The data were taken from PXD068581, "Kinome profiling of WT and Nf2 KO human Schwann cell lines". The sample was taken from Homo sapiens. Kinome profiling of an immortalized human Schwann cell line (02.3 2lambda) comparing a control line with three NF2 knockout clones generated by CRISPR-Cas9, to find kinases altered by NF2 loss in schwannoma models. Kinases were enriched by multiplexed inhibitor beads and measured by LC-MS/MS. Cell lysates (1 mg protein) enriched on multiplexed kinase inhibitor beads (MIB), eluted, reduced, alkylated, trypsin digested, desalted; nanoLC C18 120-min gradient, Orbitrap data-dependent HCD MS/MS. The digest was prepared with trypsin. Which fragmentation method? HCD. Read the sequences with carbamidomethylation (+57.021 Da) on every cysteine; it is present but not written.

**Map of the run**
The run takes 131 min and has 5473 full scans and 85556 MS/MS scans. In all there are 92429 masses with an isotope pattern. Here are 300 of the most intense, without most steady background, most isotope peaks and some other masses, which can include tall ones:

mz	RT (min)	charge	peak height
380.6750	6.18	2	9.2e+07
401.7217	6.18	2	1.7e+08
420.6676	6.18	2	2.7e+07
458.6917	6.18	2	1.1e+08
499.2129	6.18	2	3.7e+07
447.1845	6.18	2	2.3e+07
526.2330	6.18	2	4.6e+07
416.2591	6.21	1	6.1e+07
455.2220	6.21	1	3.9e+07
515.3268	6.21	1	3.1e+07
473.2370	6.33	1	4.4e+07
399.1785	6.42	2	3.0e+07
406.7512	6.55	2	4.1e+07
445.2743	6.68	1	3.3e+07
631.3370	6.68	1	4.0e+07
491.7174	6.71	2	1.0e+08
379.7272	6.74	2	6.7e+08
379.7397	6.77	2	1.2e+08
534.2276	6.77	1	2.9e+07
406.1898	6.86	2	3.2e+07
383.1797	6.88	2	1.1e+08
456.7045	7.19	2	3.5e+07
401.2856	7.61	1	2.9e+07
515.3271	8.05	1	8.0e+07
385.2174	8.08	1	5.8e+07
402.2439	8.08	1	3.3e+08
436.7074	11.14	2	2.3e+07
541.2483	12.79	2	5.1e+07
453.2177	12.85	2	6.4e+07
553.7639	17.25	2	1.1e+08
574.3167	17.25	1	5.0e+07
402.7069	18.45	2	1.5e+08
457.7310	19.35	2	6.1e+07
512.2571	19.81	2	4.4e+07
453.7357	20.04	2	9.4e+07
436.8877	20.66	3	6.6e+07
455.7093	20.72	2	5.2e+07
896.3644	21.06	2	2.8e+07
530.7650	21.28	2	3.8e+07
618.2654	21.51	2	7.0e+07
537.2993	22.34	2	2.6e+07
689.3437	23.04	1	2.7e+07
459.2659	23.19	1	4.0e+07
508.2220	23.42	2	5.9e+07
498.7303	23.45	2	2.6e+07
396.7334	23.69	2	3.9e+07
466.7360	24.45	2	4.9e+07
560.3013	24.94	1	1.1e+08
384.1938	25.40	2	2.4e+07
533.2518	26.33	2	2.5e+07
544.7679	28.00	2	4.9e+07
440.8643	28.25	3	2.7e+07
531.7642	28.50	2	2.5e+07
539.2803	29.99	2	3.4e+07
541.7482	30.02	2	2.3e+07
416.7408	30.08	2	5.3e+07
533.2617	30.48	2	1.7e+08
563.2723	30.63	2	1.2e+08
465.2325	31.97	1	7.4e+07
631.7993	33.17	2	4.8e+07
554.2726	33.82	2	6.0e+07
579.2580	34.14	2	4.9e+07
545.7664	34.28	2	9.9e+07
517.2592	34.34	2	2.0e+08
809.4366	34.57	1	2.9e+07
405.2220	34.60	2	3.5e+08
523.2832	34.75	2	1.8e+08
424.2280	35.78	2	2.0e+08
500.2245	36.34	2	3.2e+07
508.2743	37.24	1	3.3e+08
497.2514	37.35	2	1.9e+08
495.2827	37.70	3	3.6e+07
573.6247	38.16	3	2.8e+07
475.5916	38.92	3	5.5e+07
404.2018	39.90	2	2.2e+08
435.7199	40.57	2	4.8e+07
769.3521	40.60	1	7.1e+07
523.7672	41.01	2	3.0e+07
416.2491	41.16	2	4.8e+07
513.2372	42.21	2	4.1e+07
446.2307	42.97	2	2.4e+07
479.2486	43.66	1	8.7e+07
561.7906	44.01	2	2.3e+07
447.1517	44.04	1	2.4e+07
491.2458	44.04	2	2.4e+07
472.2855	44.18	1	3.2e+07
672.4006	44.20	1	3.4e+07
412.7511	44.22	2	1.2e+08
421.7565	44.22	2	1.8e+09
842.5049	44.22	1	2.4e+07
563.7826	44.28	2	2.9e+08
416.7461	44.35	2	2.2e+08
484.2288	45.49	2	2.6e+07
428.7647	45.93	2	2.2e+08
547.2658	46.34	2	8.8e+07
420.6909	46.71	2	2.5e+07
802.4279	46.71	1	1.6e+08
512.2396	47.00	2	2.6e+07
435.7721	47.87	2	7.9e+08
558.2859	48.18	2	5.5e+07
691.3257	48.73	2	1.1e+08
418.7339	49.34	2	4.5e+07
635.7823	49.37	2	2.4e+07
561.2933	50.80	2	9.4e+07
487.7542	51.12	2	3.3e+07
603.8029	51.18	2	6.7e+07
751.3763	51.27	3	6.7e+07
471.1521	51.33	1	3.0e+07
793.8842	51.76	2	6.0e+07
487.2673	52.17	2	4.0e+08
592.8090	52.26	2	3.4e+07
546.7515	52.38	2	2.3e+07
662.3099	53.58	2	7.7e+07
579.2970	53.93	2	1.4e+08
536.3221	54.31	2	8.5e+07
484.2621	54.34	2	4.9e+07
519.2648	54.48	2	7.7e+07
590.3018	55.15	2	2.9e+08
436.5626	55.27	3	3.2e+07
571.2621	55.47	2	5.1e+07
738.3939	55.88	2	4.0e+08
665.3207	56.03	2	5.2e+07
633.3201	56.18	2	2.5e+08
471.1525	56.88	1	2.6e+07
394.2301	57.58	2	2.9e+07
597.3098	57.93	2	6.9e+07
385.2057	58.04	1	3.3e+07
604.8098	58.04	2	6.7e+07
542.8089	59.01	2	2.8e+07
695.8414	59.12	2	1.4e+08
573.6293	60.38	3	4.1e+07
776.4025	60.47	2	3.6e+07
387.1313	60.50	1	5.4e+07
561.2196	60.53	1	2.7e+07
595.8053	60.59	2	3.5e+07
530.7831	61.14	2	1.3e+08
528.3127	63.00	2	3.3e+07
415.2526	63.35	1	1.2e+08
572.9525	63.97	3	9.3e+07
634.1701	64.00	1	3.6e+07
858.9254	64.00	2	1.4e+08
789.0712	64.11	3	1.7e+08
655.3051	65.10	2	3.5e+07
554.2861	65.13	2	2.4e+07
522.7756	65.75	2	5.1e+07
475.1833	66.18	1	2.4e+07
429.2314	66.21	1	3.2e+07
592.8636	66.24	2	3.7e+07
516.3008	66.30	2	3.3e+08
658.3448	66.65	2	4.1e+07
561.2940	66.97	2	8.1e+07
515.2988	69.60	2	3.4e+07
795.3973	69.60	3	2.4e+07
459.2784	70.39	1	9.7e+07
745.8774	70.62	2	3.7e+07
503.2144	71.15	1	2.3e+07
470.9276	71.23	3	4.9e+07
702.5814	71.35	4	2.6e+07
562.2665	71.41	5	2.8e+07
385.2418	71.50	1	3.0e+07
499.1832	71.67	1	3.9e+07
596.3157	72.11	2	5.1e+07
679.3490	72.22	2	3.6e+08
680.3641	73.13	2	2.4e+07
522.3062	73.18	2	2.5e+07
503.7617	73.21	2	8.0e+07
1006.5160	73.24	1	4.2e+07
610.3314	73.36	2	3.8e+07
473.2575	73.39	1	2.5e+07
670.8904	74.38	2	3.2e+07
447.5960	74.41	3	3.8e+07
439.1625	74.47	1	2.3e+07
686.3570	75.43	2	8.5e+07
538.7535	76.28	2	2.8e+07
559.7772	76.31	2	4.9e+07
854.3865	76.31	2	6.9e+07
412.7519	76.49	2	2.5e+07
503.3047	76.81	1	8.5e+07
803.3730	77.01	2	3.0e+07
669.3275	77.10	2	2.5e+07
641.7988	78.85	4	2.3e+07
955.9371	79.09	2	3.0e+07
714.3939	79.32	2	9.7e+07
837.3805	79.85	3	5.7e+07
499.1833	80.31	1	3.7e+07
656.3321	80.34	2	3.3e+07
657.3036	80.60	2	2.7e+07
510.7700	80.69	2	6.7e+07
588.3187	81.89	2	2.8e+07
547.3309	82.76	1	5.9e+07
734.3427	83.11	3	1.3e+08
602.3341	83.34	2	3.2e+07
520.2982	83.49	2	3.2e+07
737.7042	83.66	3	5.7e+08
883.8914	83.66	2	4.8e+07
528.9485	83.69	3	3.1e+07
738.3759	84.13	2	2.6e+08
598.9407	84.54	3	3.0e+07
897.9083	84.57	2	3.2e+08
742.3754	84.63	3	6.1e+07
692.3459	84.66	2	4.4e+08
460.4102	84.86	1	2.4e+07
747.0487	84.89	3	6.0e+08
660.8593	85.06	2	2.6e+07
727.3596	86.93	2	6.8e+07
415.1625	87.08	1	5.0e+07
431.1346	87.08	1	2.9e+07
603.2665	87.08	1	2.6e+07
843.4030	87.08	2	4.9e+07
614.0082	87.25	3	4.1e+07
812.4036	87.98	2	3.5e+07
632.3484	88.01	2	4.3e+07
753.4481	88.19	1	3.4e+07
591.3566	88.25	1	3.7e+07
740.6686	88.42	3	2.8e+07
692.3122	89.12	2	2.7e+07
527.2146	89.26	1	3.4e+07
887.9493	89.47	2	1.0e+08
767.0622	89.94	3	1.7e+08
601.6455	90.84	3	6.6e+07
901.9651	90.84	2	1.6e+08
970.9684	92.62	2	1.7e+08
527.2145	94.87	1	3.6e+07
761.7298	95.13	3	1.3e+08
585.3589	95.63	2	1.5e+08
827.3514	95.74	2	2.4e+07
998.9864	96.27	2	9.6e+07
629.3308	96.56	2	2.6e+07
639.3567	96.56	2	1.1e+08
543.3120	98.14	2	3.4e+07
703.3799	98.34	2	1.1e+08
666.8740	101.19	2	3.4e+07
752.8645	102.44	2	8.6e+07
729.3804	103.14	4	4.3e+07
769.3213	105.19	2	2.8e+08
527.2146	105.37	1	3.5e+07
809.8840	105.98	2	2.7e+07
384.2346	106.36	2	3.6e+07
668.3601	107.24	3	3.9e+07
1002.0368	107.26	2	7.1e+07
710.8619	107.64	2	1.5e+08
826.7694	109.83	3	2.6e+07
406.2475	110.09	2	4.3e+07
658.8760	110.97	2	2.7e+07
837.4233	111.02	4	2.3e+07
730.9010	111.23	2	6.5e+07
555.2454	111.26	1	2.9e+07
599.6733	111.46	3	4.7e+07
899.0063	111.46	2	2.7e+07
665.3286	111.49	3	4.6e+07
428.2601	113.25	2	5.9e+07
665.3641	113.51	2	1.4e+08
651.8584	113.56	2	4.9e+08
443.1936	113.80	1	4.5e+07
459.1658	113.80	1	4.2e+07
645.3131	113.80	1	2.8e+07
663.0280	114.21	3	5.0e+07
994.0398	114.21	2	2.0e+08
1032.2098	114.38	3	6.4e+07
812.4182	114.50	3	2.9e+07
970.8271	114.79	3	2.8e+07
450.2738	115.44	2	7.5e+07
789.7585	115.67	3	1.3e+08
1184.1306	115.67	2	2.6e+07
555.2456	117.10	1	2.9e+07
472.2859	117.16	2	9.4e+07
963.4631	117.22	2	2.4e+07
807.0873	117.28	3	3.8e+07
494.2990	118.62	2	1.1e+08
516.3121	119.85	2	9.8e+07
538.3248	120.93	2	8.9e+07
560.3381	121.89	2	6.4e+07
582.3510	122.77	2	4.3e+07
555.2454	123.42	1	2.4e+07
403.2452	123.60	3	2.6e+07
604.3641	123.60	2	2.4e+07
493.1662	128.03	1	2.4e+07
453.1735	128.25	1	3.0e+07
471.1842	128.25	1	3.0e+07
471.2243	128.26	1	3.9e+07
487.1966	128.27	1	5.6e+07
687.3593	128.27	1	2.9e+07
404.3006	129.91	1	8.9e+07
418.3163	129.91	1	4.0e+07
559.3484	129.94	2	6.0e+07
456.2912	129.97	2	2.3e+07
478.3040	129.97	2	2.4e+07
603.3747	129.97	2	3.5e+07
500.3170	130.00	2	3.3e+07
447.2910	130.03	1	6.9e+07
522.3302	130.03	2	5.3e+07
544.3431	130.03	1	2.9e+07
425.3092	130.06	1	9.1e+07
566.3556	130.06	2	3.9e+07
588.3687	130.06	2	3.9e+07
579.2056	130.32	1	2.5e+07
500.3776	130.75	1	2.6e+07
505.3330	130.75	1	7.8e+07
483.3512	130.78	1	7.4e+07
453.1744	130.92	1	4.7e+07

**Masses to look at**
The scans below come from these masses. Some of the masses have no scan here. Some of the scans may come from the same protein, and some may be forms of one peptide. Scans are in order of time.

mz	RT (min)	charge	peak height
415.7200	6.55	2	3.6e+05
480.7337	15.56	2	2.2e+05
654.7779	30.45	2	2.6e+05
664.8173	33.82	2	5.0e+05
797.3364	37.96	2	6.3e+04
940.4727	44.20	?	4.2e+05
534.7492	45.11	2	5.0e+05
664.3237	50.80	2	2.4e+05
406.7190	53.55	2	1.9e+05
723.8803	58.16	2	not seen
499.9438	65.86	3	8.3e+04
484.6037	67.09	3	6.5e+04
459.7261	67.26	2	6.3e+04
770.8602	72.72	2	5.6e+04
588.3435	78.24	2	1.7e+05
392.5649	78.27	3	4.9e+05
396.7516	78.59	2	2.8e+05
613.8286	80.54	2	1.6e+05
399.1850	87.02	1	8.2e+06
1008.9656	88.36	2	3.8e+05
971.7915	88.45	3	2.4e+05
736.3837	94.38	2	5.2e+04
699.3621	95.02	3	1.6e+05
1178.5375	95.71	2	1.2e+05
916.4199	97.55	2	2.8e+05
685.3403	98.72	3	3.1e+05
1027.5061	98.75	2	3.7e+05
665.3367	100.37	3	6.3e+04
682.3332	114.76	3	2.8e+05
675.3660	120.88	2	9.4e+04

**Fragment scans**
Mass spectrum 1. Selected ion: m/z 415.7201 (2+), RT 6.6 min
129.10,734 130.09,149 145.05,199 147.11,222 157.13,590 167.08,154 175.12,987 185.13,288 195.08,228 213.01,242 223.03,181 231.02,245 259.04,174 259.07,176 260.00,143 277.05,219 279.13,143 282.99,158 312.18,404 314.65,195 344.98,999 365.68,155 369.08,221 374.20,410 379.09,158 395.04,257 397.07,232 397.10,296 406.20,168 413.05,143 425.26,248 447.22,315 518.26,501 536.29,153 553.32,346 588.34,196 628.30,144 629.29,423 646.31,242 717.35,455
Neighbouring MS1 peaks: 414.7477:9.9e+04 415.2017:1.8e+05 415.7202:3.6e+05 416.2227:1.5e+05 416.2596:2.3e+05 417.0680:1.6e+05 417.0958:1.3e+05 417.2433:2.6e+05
Matches:
- LAQAGNEK [0.99]
What each peak is:
| m/z | ion |
|---|---|
| 129.10 | y1-H2O |
| 130.09 | y1-NH3 |
| 147.11 | y1 |
| 157.13 | a2 |
| 185.13 | b2 |
| 314.65 | y6-H2O++ |
| 447.22 | y4 |
| 518.26 | y5 |
| 628.30 | y6-H2O |
| 629.29 | y6-NH3 |
| 646.31 | y6 |
| 717.35 | y7 |

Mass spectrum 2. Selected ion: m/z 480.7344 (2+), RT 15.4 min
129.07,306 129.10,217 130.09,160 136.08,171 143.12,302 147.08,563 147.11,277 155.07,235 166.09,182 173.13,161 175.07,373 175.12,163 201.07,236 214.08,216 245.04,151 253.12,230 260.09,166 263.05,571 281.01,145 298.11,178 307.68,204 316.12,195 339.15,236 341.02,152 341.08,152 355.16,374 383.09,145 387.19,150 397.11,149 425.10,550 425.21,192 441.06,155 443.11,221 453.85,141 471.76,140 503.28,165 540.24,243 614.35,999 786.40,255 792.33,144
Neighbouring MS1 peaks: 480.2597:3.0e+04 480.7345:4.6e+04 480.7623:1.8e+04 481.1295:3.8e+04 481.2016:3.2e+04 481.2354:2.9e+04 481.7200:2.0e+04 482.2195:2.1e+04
Matches:
- SSGDPEQIK [0.90]
What each peak is:
| m/z | ion |
|---|---|
| 129.10 | y1-H2O |
| 130.09 | y1-NH3 |
| 147.08 | a2 |
| 147.11 | y1 |
| 175.07 | b2 |
| 214.08 | b3-H2O |
| 260.09 | internal SGD |
| 307.68 | y5++ |
| 355.16 | internal PEQ |
| 614.35 | y5 |
| 786.40 | y7 |

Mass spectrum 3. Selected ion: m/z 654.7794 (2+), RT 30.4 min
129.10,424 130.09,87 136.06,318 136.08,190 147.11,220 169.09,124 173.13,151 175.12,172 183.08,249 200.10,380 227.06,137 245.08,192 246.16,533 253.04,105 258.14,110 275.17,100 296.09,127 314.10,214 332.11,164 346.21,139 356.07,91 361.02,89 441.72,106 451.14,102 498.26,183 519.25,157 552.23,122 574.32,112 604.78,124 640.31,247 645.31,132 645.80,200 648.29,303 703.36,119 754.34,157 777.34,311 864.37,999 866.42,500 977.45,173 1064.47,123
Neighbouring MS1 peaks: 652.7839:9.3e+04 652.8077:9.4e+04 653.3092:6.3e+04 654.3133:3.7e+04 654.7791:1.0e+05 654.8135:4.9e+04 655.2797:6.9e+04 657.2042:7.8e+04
Matches:
- EDSLSEESADAR [0.99]
What each peak is:
| m/z | ion |
|---|---|
| 175.12 | y1 |
| 227.06 | b2-H2O |
| 245.08 | b2 |
| 246.16 | y2 |
| 314.10 | b3-H2O |
| 332.11 | b3 |
| 519.25 | y5 |
| 648.29 | y6 |
| 777.34 | y7 |
| 864.37 | y8 |
| 977.45 | y9 |
| 1064.47 | y10 |

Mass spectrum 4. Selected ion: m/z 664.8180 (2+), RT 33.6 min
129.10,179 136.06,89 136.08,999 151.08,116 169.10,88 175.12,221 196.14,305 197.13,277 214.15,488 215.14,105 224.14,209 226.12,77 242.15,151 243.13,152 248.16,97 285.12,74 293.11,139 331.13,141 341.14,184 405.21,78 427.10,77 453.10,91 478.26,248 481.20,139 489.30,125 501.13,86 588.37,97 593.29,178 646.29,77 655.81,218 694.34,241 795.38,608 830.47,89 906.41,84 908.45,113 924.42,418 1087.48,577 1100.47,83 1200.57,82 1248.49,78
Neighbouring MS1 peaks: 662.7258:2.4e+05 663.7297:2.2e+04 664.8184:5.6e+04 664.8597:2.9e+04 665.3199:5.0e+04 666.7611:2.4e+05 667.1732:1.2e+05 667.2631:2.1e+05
Matches:
- QLYETTDTTTR [0.99]
What each peak is:
| m/z | ion |
|---|---|
| 136.08 | Imm-Y |
| 175.12 | y1 |
| 214.15 | a2 |
| 224.14 | b2-H2O |
| 242.15 | b2 |
| 293.11 | internal YE |
| 405.21 | b3 |
| 478.26 | y4 |
| 593.29 | y5 |
| 655.81 | precursor-H2O++ |
| 694.34 | y6 |
| 795.38 | y7 |
| 906.41 | y8-H2O |
| 924.42 | y8 |
| 1087.48 | y9 |
| 1200.57 | y10 |

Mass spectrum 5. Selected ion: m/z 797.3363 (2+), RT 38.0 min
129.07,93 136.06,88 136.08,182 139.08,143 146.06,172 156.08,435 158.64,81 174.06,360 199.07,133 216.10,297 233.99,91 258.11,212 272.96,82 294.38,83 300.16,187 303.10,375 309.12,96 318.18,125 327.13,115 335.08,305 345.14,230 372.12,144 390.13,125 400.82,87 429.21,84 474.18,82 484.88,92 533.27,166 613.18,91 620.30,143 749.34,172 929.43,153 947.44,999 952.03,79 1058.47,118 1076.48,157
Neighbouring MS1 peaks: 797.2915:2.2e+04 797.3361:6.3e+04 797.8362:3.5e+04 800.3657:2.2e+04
Matches:
- (ac)-MESQEPTESSQNGK [0.99]
What each peak is:
| m/z | ion |
|---|---|
| 146.06 | a1 |
| 174.06 | b1 |
| 216.10 | internal SQ |
| 258.11 | internal QE |
| 303.10 | b2 |
| 318.18 | y3 |
| 327.13 | internal ESQ-H2O |
| 345.14 | internal ESQ |
| 372.12 | b3-H2O |
| 390.13 | b3 |
| 429.21 | y4-NH3 |
| 474.18 | internal ESQE |
| 533.27 | y5 |
| 620.30 | y6 |
| 749.34 | y7 |
| 929.43 | y9-H2O |
| 947.44 | y9 |
| 1058.47 | y10-H2O |
| 1076.48 | y10 |

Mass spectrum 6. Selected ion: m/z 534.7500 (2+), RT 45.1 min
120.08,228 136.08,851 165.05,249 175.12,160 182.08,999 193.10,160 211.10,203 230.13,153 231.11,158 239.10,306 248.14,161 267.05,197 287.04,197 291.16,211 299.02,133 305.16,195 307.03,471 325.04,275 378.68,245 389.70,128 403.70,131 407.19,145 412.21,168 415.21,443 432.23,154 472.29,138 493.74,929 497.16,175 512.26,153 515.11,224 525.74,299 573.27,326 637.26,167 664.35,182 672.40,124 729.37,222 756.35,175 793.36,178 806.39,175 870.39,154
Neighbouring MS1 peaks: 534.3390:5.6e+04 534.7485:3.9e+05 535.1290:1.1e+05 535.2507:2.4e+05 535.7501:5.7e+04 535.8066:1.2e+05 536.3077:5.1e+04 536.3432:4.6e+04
Matches:
- QFRPPM(ox)GGY [0.98]
What each peak is:
| m/z | ion |
|---|---|
| 120.08 | Imm-F |
| 136.08 | Imm-Y |
| 182.08 | y1 |
| 239.10 | y2 |
| 248.14 | a2 |
| 305.16 | b5-NH3++ |
| 378.68 | b6-NH3++ |
| 407.19 | b7-NH3++ |
| 415.21 | b3-NH3 |
| 432.23 | b3 |
| 512.26 | b4-NH3 |
| 525.74 | precursor-H2O++ |
| 573.27 | y6-CH4SO |
| 637.26 | y6 |
| 729.37 | y7-CH4SO |
| 756.35 | b6-NH3 |
| 793.36 | y7 |
| 870.39 | b8-NH3 |

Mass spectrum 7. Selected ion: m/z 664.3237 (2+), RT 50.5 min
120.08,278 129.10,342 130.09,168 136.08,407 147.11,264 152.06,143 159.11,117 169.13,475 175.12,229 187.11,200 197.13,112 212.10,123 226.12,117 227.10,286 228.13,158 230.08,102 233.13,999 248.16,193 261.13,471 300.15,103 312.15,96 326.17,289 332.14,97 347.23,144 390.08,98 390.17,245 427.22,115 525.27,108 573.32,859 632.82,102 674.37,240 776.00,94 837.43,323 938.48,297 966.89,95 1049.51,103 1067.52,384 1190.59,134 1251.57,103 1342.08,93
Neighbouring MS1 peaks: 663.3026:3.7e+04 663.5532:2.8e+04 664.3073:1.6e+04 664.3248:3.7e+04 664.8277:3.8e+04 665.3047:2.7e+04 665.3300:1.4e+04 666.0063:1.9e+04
Matches:
- M(ox)LETYTPEVTK [0.99]
What each peak is:
| m/z | ion |
|---|---|
| 129.10 | y1-H2O |
| 130.09 | y1-NH3 |
| 136.08 | Imm-Y |
| 147.11 | y1 |
| 197.13 | b2-CH4SO |
| 227.10 | internal PE |
| 233.13 | a2 |
| 248.16 | y2 |
| 261.13 | b2 |
| 326.17 | b3-CH4SO |
| 347.23 | y3 |
| 390.17 | b3 |
| 427.22 | b4-CH4SO |
| 573.32 | y5 |
| 674.37 | y6 |
| 837.43 | y7 |
| 938.48 | y8 |
| 1049.51 | y9-H2O |
| 1067.52 | y9 |

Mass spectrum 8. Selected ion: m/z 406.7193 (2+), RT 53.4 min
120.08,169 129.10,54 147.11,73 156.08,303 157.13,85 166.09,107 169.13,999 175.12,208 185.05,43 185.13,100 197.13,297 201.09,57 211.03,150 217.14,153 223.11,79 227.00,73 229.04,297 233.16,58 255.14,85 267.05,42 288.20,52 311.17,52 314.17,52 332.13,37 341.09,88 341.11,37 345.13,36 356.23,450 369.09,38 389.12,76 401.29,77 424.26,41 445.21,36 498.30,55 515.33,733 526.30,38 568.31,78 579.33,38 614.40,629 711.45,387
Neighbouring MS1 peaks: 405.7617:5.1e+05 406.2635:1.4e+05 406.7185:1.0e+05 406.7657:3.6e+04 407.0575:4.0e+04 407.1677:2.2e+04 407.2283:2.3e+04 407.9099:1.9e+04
Matches:
- LMAELVH [0.60]
What each peak is:
| m/z | ion |
|---|---|
| 156.08 | y1 |
| 217.14 | a2 |
| 255.14 | y2 |
| 445.21 | b4 |
| 568.31 | y5 |

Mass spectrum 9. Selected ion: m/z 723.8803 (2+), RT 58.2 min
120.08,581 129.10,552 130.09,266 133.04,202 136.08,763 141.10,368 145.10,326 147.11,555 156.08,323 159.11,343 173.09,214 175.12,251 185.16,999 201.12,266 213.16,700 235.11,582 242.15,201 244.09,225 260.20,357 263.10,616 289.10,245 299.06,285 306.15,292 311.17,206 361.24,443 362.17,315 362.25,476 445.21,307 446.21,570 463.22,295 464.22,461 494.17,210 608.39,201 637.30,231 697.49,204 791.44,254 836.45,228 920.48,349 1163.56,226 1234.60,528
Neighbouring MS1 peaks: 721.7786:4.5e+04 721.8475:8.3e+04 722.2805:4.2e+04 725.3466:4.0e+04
Matches:
- IVANEEGQQFALK [0.99]
What each peak is:
| m/z | ion |
|---|---|
| 120.08 | Imm-F |
| 129.10 | y1-H2O |
| 130.09 | y1-NH3 |
| 147.11 | y1 |
| 185.16 | a2 |
| 213.16 | b2 |
| 260.20 | y2 |
| 791.44 | y7 |
| 920.48 | y8 |
| 1163.56 | y10 |
| 1234.60 | y11 |

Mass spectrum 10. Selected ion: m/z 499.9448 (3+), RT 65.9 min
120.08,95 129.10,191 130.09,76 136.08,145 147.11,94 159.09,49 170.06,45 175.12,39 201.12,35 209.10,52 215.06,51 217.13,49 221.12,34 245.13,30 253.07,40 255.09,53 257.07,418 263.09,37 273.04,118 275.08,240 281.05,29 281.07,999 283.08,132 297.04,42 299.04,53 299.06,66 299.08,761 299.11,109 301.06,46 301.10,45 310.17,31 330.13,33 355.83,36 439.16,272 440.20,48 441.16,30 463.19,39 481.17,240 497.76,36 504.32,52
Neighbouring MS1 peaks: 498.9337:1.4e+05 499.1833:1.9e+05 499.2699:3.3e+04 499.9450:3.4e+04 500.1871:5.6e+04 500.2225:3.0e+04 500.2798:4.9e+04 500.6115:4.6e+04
Matches:
- HANAKPFEVPFLK [0.90]
What each peak is:
| m/z | ion |
|---|---|
| 120.08 | Imm-F |
| 129.10 | y1-H2O |
| 130.09 | y1-NH3 |
| 147.11 | y1 |
| 209.10 | b2 |
| 497.76 | b9++ |
| 504.32 | y4 |

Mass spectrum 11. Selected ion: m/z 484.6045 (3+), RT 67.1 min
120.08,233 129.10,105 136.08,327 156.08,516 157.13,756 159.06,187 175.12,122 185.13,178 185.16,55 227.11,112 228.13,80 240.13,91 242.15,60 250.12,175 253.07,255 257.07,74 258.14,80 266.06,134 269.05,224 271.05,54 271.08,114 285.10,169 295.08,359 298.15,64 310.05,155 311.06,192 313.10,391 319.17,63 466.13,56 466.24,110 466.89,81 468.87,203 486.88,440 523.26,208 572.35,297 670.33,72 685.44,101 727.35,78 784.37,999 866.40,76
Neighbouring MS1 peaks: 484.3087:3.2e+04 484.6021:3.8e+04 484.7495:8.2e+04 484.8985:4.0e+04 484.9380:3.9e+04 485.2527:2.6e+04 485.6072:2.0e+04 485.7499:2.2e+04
Matches:
- NYVLNYLATRPK [0.60]
What each peak is:
| m/z | ion |
|---|---|
| 129.10 | y1-H2O |
| 136.08 | Imm-Y |
| 250.12 | a2 |
| 572.35 | y5 |
| 685.44 | y6 |

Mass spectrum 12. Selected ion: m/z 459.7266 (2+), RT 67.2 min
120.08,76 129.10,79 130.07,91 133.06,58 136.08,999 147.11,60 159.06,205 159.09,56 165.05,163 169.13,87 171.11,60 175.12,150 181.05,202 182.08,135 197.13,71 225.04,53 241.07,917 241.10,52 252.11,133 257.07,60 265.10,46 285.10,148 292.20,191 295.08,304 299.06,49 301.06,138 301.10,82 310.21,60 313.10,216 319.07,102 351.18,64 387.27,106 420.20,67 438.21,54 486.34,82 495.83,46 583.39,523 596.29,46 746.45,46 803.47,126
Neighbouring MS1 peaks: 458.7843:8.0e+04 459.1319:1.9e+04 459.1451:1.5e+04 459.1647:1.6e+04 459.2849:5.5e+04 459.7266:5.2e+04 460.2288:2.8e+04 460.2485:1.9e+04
Matches:
- HNVSWLY [0.60]
What each peak is:
| m/z | ion |
|---|---|
| 136.08 | Imm-Y |
| 159.09 | Imm-W |
| 182.08 | y1 |
| 252.11 | b2 |
| 351.18 | b3 |
| 420.20 | b4-H2O |
| 438.21 | b4 |

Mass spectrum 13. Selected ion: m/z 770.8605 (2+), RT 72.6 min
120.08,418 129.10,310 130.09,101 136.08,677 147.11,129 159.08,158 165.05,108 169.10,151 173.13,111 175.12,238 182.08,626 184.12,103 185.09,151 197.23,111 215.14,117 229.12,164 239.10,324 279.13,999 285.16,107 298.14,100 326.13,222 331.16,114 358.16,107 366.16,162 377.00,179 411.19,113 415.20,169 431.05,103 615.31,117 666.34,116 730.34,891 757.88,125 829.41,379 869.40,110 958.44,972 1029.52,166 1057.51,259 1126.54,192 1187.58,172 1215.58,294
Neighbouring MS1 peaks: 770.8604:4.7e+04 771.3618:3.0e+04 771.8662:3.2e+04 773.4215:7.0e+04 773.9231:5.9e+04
Matches:
- REDTLDVEVSASGY [0.99]
What each peak is:
| m/z | ion |
|---|---|
| 136.08 | Imm-Y |
| 159.08 | internal SA |
| 182.08 | y1 |
| 215.14 | internal TL |
| 229.12 | internal LD |
| 239.10 | y2 |
| 326.13 | y3 |
| 415.20 | b7++ |
| 615.31 | b5 |
| 730.34 | b6 |
| 829.41 | b7 |
| 958.44 | b8 |
| 1029.52 | a9 |
| 1057.51 | b9 |
| 1126.54 | b10-H2O |
| 1187.58 | a11 |
| 1215.58 | b11 |

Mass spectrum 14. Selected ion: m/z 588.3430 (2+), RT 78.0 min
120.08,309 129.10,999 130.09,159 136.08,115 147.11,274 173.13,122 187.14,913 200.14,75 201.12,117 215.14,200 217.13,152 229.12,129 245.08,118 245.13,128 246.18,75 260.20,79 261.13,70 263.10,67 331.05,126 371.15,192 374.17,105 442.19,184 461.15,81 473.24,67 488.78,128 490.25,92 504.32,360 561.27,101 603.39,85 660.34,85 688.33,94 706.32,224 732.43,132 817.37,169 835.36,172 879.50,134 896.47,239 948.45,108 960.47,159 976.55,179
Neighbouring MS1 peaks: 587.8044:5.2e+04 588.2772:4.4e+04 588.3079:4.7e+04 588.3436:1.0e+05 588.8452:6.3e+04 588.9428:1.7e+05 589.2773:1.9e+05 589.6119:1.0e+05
Matches:
- AKPFEVPFLK [0.99]
What each peak is:
| m/z | ion |
|---|---|
| 120.08 | Imm-F |
| 129.10 | y1-H2O |
| 130.09 | y1-NH3 |
| 147.11 | y1 |
| 200.14 | b2 |
| 260.20 | y2 |
| 374.17 | internal PFE |
| 473.24 | internal PFEV |
| 488.78 | y8++ |
| 504.32 | y4 |
| 603.39 | y5 |
| 732.43 | y6 |
| 879.50 | y7 |
| 976.55 | y8 |

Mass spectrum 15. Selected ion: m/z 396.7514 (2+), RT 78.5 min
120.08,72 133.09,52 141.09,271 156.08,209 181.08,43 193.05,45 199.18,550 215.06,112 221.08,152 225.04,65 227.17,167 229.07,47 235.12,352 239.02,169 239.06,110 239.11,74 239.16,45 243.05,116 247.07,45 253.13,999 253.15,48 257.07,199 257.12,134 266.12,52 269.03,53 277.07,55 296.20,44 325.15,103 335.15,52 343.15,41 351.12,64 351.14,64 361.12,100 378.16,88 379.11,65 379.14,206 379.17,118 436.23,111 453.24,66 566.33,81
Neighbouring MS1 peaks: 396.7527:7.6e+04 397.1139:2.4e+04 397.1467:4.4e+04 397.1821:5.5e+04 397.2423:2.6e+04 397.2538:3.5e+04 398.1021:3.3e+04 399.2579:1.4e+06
Matches:
- LLLSIPH [0.90]
What each peak is:
| m/z | ion |
|---|---|
| 156.08 | y1 |
| 199.18 | a2 |
| 227.17 | b2 |
| 235.12 | y2-H2O |
| 253.13 | y2 |
| 453.24 | y4 |
| 566.33 | y5 |

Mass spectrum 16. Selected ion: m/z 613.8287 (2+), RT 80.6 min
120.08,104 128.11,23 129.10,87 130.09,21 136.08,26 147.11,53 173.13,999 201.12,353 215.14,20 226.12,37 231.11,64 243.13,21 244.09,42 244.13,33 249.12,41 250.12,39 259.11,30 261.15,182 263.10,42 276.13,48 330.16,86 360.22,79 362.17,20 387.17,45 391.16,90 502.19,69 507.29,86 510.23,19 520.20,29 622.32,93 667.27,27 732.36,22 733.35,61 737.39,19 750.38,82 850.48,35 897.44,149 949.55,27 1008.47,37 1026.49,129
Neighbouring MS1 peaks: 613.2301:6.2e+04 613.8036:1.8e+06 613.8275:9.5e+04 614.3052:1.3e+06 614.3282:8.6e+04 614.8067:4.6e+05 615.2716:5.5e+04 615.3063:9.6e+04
Matches:
- NYVLNYLATR [0.65]
- KGFYKQDVNK [0.10]
Different peptides fit this precursor.
What each peak is, assuming the first:
| m/z | ion |
|---|---|
| 136.08 | Imm-Y |
| 250.12 | a2 |
| 737.39 | y6 |
| 850.48 | y7 |
| 949.55 | y8 |

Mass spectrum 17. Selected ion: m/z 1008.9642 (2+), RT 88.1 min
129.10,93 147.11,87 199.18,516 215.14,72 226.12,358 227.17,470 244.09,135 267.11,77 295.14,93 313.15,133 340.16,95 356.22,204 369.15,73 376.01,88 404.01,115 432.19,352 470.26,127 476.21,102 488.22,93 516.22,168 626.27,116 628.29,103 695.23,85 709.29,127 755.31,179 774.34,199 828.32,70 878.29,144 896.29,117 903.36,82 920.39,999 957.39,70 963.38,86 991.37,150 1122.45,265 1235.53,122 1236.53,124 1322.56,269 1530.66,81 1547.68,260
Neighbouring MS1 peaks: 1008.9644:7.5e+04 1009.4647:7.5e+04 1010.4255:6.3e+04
Matches:
- ILENPQSLSDPNNYHEF [0.99]
What each peak is:
| m/z | ion |
|---|---|
| 199.18 | a2 |
| 226.12 | internal PQ |
| 227.17 | b2 |
| 244.09 | internal EN |
| 267.11 | internal HE |
| 295.14 | internal PQS-H2O |
| 313.15 | internal PQS |
| 340.16 | internal NPQ |
| 356.22 | b3 |
| 432.19 | y3 |
| 470.26 | b4 |
| 626.27 | internal PNNYH |
| 628.29 | internal PQSLSD |
| 709.29 | y5 |
| 755.31 | internal PNNYHE |
| 774.34 | y13++ |
| 903.36 | y7-NH3 |
| 920.39 | y7 |
| 1122.45 | y9 |
| 1235.53 | y10 |
| 1236.53 | y10 isotope |
| 1322.56 | y11 |
| 1530.66 | y13-NH3 |
| 1547.68 | y13 |

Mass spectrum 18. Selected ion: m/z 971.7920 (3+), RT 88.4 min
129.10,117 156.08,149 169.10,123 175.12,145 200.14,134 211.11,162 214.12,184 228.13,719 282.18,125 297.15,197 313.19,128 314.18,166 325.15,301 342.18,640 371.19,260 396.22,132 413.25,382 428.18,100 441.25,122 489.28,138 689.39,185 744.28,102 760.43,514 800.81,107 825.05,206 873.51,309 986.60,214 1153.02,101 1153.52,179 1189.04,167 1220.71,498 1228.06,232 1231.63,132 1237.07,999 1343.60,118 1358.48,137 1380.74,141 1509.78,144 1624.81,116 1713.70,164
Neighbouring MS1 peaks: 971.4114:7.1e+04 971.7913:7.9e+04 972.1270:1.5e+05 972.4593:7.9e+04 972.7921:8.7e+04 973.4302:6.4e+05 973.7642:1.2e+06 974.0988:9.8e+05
Matches:
- VQGGVPAGSDEYEDECPHLIALSSLNR [0.99]
What each peak is:
| m/z | ion |
|---|---|
| 169.10 | internal PA |
| 175.12 | y1 |
| 200.14 | a2 |
| 211.11 | b2-NH3 |
| 214.12 | internal GGV |
| 228.13 | b2 |
| 314.18 | a4 |
| 325.15 | b4-NH3 |
| 342.18 | b4 |
| 413.25 | a5 |
| 428.18 | internal PAGSD |
| 441.25 | b5 |
| 489.28 | y4 |
| 689.39 | y6 |
| 760.43 | y7 |
| 873.51 | y8 |
| 986.60 | y9 |
| 1153.02 | y20++ |
| 1153.52 | y20++ isotope |
| 1220.71 | y11 |
| 1228.06 | y22-H2O++ |
| 1237.07 | y22++ |
| 1380.74 | y12 |
| 1509.78 | y13 |
| 1624.81 | y14 |

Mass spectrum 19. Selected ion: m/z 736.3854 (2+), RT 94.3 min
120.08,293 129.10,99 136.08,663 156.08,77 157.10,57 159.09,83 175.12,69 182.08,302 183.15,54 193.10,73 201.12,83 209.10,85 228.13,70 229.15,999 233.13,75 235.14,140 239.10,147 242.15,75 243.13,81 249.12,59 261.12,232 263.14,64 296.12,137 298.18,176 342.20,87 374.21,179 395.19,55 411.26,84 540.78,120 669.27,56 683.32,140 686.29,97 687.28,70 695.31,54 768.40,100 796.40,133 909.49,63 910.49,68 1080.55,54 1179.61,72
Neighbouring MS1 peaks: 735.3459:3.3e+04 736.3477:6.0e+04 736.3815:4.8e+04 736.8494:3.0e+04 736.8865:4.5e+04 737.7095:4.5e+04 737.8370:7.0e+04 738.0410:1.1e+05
Matches:
- HAVVM(ox)ELINGYPL [0.99]
What each peak is:
| m/z | ion |
|---|---|
| 136.08 | Imm-Y |
| 209.10 | b2 |
| 228.13 | internal IN |
| 229.15 | y2 |
| 233.13 | internal YP-CO |
| 243.13 | internal EL |
| 261.12 | internal YP |
| 374.21 | y3-H2O |
| 540.78 | b10++ |
| 683.32 | b6 |
| 796.40 | b7 |
| 909.49 | b8 |
| 910.49 | b8 isotope |
| 1080.55 | b10 |
| 1179.61 | b11-CH4SO |

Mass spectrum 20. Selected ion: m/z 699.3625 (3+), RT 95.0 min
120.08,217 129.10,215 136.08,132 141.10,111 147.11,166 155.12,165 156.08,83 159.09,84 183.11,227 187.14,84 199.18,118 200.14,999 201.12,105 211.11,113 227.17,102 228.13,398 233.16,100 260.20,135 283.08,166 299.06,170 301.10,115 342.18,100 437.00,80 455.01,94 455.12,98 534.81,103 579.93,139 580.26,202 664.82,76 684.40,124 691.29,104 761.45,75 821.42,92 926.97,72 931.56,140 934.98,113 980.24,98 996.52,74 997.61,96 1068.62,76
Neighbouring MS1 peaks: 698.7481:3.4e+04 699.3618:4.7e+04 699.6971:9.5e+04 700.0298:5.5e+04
Matches:
- NLNLNDESQHGLLM(ox)QLLK [0.99]
What each peak is:
| m/z | ion |
|---|---|
| 129.10 | y1-H2O |
| 147.11 | y1 |
| 187.14 | y3++ |
| 199.18 | internal LL-CO |
| 200.14 | a2 |
| 211.11 | b2-NH3 |
| 227.17 | internal LL |
| 228.13 | b2 |
| 260.20 | y2 |
| 342.18 | b3 |
| 534.81 | y9++ |
| 761.45 | y6 |
| 821.42 | y14++ |
| 931.56 | y8 |
| 934.98 | y16++ |
| 1068.62 | y9 |

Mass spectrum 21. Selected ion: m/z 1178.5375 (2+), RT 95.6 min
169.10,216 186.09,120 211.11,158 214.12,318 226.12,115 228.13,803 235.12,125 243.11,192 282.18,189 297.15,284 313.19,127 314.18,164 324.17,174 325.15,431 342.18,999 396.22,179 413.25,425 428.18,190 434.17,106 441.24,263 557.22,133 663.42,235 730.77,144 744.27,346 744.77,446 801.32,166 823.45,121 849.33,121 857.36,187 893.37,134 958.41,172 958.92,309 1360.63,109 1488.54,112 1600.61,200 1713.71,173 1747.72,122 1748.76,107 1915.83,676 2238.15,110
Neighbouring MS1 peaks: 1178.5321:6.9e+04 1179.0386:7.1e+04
Compared with scan 18, this peptide measures about 557.29 Da lighter. The peaks in common include that scan's b2, b4 and b5. Shifted by that mass: scan 18's y11 to 663.42 (y6 here), y12 to 823.45 (y7 here).
Matches:
- VQGGVPAGSDEYEDECPHLIAL [0.90]
What each peak is:
| m/z | ion |
|---|---|
| 169.10 | internal PA |
| 186.09 | internal QG |
| 211.11 | b2-NH3 |
| 214.12 | internal GGV |
| 226.12 | internal PAG |
| 228.13 | b2 |
| 235.12 | internal PH |
| 243.11 | internal QGG |
| 314.18 | a4 |
| 324.17 | b4-H2O |
| 325.15 | b4-NH3 |
| 342.18 | b4 |
| 413.25 | a5 |
| 428.18 | internal PAGSD |
| 441.24 | b5 |
| 557.22 | internal PAGSDE |
| 663.42 | y6 |
| 823.45 | y7 |
| 1915.83 | y17 |

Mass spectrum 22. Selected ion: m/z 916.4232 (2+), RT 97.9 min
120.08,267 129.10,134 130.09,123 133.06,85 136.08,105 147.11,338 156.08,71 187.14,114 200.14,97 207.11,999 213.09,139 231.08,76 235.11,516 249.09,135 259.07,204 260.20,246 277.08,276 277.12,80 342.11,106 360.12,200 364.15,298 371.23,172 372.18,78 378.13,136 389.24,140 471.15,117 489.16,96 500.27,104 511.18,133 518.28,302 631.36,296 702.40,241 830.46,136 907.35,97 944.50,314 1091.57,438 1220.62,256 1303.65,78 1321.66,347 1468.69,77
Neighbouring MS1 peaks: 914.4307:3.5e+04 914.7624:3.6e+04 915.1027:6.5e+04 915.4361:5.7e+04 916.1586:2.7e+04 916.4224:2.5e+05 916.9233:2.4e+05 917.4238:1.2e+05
Matches:
- SFEM(ox)TEFNQALEEIK [0.99]
What each peak is:
| m/z | ion |
|---|---|
| 120.08 | Imm-F |
| 129.10 | y1-H2O |
| 130.09 | y1-NH3 |
| 147.11 | y1 |
| 207.11 | a2 |
| 231.08 | internal M(ox)T-H2O |
| 235.11 | b2 |
| 249.09 | internal M(ox)T |
| 259.07 | internal EM(ox)-H2O |
| 260.20 | y2 |
| 277.08 | internal EM(ox) |
| 277.12 | internal FE |
| 360.12 | internal EM(ox)T-H2O |
| 364.15 | b3 |
| 371.23 | y3-H2O |
| 372.18 | internal LEE |
| 378.13 | internal EM(ox)T |
| 389.24 | y3 |
| 500.27 | y4-H2O |
| 511.18 | b4 |
| 518.28 | y4 |
| 631.36 | y5 |
| 702.40 | y6 |
| 830.46 | y7 |
| 944.50 | y8 |
| 1091.57 | y9 |
| 1220.62 | y10 |
| 1303.65 | y11-H2O |
| 1321.66 | y11 |
| 1468.69 | y12 |

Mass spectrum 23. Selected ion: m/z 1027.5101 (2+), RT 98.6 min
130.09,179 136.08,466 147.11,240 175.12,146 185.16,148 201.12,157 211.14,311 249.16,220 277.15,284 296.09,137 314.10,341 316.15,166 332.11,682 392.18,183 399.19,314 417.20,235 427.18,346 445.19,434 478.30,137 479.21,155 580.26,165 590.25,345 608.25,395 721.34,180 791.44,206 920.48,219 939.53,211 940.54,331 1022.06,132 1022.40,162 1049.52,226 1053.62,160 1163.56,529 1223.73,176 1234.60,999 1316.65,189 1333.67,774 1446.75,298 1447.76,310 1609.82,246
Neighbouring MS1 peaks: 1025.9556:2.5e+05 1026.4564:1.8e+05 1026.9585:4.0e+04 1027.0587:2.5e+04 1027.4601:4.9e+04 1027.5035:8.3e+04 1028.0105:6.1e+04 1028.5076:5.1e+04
Against scan 9, the neutral mass is about 607.26 Da heavier. Recurring here: scan 9's y1, y7, y8, y10 and y11.
Matches:
- ESDIYIVANEEGQQFALK [0.99]
What each peak is:
| m/z | ion |
|---|---|
| 130.09 | y1-NH3 |
| 136.08 | Imm-Y |
| 147.11 | y1 |
| 249.16 | internal IY-CO |
| 277.15 | internal IY |
| 314.10 | b3-H2O |
| 316.15 | internal SDI |
| 332.11 | b3 |
| 392.18 | internal DIY |
| 417.20 | a4 |
| 427.18 | b4-H2O |
| 445.19 | b4 |
| 478.30 | y4 |
| 479.21 | internal SDIY |
| 580.26 | a5 |
| 590.25 | b5-H2O |
| 608.25 | b5 |
| 721.34 | b6 |
| 791.44 | y7 |
| 920.48 | y8 |
| 1049.52 | y9 |
| 1163.56 | y10 |
| 1234.60 | y11 |
| 1316.65 | y12-NH3 |
| 1333.67 | y12 |
| 1446.75 | y13 |
| 1447.76 | y13 isotope |
| 1609.82 | y14 |

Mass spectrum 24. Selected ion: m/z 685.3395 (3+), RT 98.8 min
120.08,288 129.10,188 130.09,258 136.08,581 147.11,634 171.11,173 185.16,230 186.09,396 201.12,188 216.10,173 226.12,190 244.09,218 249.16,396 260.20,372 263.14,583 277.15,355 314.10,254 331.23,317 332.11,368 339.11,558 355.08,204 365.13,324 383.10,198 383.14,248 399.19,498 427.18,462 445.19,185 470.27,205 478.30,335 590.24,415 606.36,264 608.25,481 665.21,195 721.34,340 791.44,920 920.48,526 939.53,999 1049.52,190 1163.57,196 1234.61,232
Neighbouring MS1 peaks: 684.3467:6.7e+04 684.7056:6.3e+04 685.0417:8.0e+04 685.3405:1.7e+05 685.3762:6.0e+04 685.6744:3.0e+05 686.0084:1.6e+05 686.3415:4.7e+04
The same neutral mass as scan 23, at another charge and at about the same time. The peaks in common include scan 23's b6, y1, y4, y7, y8, y9, y10 and y11.
Matches:
- ESDIYIVANEEGQQFALK [0.99]
What each peak is:
| m/z | ion |
|---|---|
| 120.08 | Imm-F |
| 129.10 | y1-H2O |
| 130.09 | y1-NH3 |
| 136.08 | Imm-Y |
| 147.11 | y1 |
| 171.11 | internal VA |
| 186.09 | internal AN |
| 216.10 | internal NE-CO |
| 244.09 | internal NE |
| 249.16 | internal IY-CO |
| 260.20 | y2 |
| 277.15 | internal IY |
| 314.10 | b3-H2O |
| 331.23 | y3 |
| 332.11 | b3 |
| 427.18 | b4-H2O |
| 445.19 | b4 |
| 478.30 | y4 |
| 590.24 | b5-H2O |
| 606.36 | y5 |
| 608.25 | b5 |
| 721.34 | b6 |
| 791.44 | y7 |
| 920.48 | y8 |
| 1049.52 | y9 |
| 1163.57 | y10 |
| 1234.61 | y11 |

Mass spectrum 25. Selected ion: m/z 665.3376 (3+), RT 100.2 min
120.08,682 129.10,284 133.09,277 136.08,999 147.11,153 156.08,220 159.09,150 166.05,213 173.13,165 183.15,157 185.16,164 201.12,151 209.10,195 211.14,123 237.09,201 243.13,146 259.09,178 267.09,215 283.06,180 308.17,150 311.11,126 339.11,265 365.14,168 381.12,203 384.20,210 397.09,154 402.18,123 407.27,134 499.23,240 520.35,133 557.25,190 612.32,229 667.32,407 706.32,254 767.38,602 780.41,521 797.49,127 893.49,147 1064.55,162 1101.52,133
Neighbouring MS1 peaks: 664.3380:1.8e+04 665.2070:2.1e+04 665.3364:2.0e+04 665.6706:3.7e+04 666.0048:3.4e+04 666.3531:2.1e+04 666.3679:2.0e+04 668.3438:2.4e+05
Matches:
- HAVVMELINGYPLCQIH [0.99]
What each peak is:
| m/z | ion |
|---|---|
| 136.08 | Imm-Y |
| 156.08 | y1 |
| 183.15 | internal PL-CO |
| 209.10 | b2 |
| 211.14 | internal PL |
| 243.13 | internal EL |
| 308.17 | b3 |
| 384.20 | y6++ |
| 402.18 | internal LCQ |
| 499.23 | internal PLCQ |
| 557.25 | y4 |
| 612.32 | internal PLCQI |
| 667.32 | b6 |
| 767.38 | y6 |
| 780.41 | b7 |
| 893.49 | b8 |
| 1064.55 | b10 |
| 1101.52 | y9 |

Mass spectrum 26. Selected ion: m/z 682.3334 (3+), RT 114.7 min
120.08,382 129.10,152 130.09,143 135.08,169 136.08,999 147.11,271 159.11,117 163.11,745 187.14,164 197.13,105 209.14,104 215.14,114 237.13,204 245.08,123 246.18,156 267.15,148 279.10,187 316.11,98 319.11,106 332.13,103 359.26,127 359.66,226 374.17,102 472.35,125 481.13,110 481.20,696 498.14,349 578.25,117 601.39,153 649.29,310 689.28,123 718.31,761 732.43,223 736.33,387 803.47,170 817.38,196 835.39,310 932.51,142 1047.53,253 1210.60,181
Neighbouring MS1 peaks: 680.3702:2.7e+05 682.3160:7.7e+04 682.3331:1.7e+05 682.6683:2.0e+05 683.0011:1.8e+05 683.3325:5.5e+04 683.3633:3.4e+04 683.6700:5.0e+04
Matches:
- HVEDPASVYDEAMELIVK [0.99]
What each peak is:
| m/z | ion |
|---|---|
| 129.10 | y1-H2O |
| 130.09 | y1-NH3 |
| 136.08 | Imm-Y |
| 147.11 | y1 |
| 209.14 | a2 |
| 237.13 | b2 |
| 245.08 | internal ED |
| 246.18 | y2 |
| 279.10 | internal YD |
| 316.11 | internal DEA |
| 332.13 | internal EAM |
| 359.26 | y3 |
| 359.66 | b7-H2O++ |
| 374.17 | internal MEL |
| 472.35 | y4 |
| 481.20 | b4 |
| 578.25 | b5 |
| 601.39 | y5 |
| 649.29 | b6 |
| 718.31 | b7-H2O |
| 732.43 | y6 |
| 736.33 | b7 |
| 803.47 | y7 |
| 817.38 | b8-H2O |
| 835.39 | b8 |
| 932.51 | y8 |
| 1047.53 | y9 |
| 1210.60 | y10 |

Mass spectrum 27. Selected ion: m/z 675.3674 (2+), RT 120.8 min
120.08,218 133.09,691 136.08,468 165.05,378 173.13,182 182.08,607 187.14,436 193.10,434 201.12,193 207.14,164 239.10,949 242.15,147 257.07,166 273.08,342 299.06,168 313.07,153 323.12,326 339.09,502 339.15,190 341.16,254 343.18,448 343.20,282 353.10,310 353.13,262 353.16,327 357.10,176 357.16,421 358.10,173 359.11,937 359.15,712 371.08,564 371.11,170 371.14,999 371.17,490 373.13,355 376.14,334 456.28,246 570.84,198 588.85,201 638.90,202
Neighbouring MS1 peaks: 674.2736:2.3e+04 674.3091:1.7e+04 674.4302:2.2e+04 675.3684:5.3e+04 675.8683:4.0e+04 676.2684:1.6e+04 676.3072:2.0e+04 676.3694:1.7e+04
Matches:
- TLQLLNDLSIGY [0.75]
What each peak is:
| m/z | ion |
|---|---|
| 136.08 | Imm-Y |
| 182.08 | y1 |
| 187.14 | a2 |
| 239.10 | y2 |
| 343.20 | b3 |
| 456.28 | b4 |

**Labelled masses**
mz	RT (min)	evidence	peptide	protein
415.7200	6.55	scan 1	LAQAGNEK	XPO7
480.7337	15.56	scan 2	SSGDPEQIK	RIOK2
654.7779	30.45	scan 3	EDSLSEESADAR	RIOK2
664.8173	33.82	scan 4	QLYETTDTTTR	XPO7
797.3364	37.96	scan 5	(ac)-MESQEPTESSQNGK	NUDT5
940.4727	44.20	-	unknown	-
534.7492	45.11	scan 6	QFRPPM(ox)GGY	NUDT5
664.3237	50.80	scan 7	M(ox)LETYTPEVTK	XPO7
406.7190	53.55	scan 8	LMAELVH (uncertain)	XPO7, if the peptide is right
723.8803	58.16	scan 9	IVANEEGQQFALK	RIOK2
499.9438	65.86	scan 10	HANAKPFEVPFLK	NUDT5
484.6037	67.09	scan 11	NYVLNYLATRPK (uncertain)	XPO7, if the peptide is right
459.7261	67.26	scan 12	HNVSWLY (uncertain)	RIOK2, if the peptide is right
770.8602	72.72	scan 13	REDTLDVEVSASGY	RIOK2
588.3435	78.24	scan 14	AKPFEVPFLK	NUDT5
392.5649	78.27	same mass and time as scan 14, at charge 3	AKPFEVPFLK	NUDT5
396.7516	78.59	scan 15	LLLSIPH	XPO7 (or a close relative)
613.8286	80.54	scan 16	NYVLNYLATR (uncertain)	XPO7, if the peptide is right
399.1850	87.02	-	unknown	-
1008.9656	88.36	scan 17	ILENPQSLSDPNNYHEF	XPO7
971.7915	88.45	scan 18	VQGGVPAGSDEYEDECPHLIALSSLNR	RIOK2
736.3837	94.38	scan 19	HAVVM(ox)ELINGYPL	RIOK2
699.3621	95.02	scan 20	NLNLNDESQHGLLM(ox)QLLK	XPO7
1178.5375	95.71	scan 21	VQGGVPAGSDEYEDECPHLIAL	RIOK2
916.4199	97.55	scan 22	SFEM(ox)TEFNQALEEIK	RIOK2
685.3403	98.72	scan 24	ESDIYIVANEEGQQFALK	RIOK2
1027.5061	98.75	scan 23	ESDIYIVANEEGQQFALK	RIOK2
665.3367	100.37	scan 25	HAVVMELINGYPLCQIH	RIOK2
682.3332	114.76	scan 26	HVEDPASVYDEAMELIVK	RIOK2
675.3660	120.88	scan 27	TLQLLNDLSIGY (uncertain)	XPO7, if the peptide is right

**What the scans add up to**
- Scans 1, 4, 7, 15, 17 and 20: 6 peptides of Exportin-7 (XPO7, Q9UIA9). These scans cover residues 17-27, 204-221, 314-330, 401-411, 538-545 and 871-877 of its 1087 residues. 1 of the peptides could also come from a close relative. Scans 8, 11, 16 and 27 may belong here too.
- Scans 2, 3, 9, 13, 18, 19, 21, 22, 23, 24, 25 and 26: 11 peptides of Serine/threonine-protein kinase RIO2 (RIOK2, Q9BVS4). These scans cover residues 106-123, 184-218, 292-305, 369-404 and 434-460 of its 552 residues. Scan 12 may belong here too.
- Scans 5, 6, 10 and 14: 4 peptides of ADP-sugar pyrophosphatase (NUDT5, Q9UKK9). These scans cover residues 1-14, 82-90 and 206-218 of its 219 residues.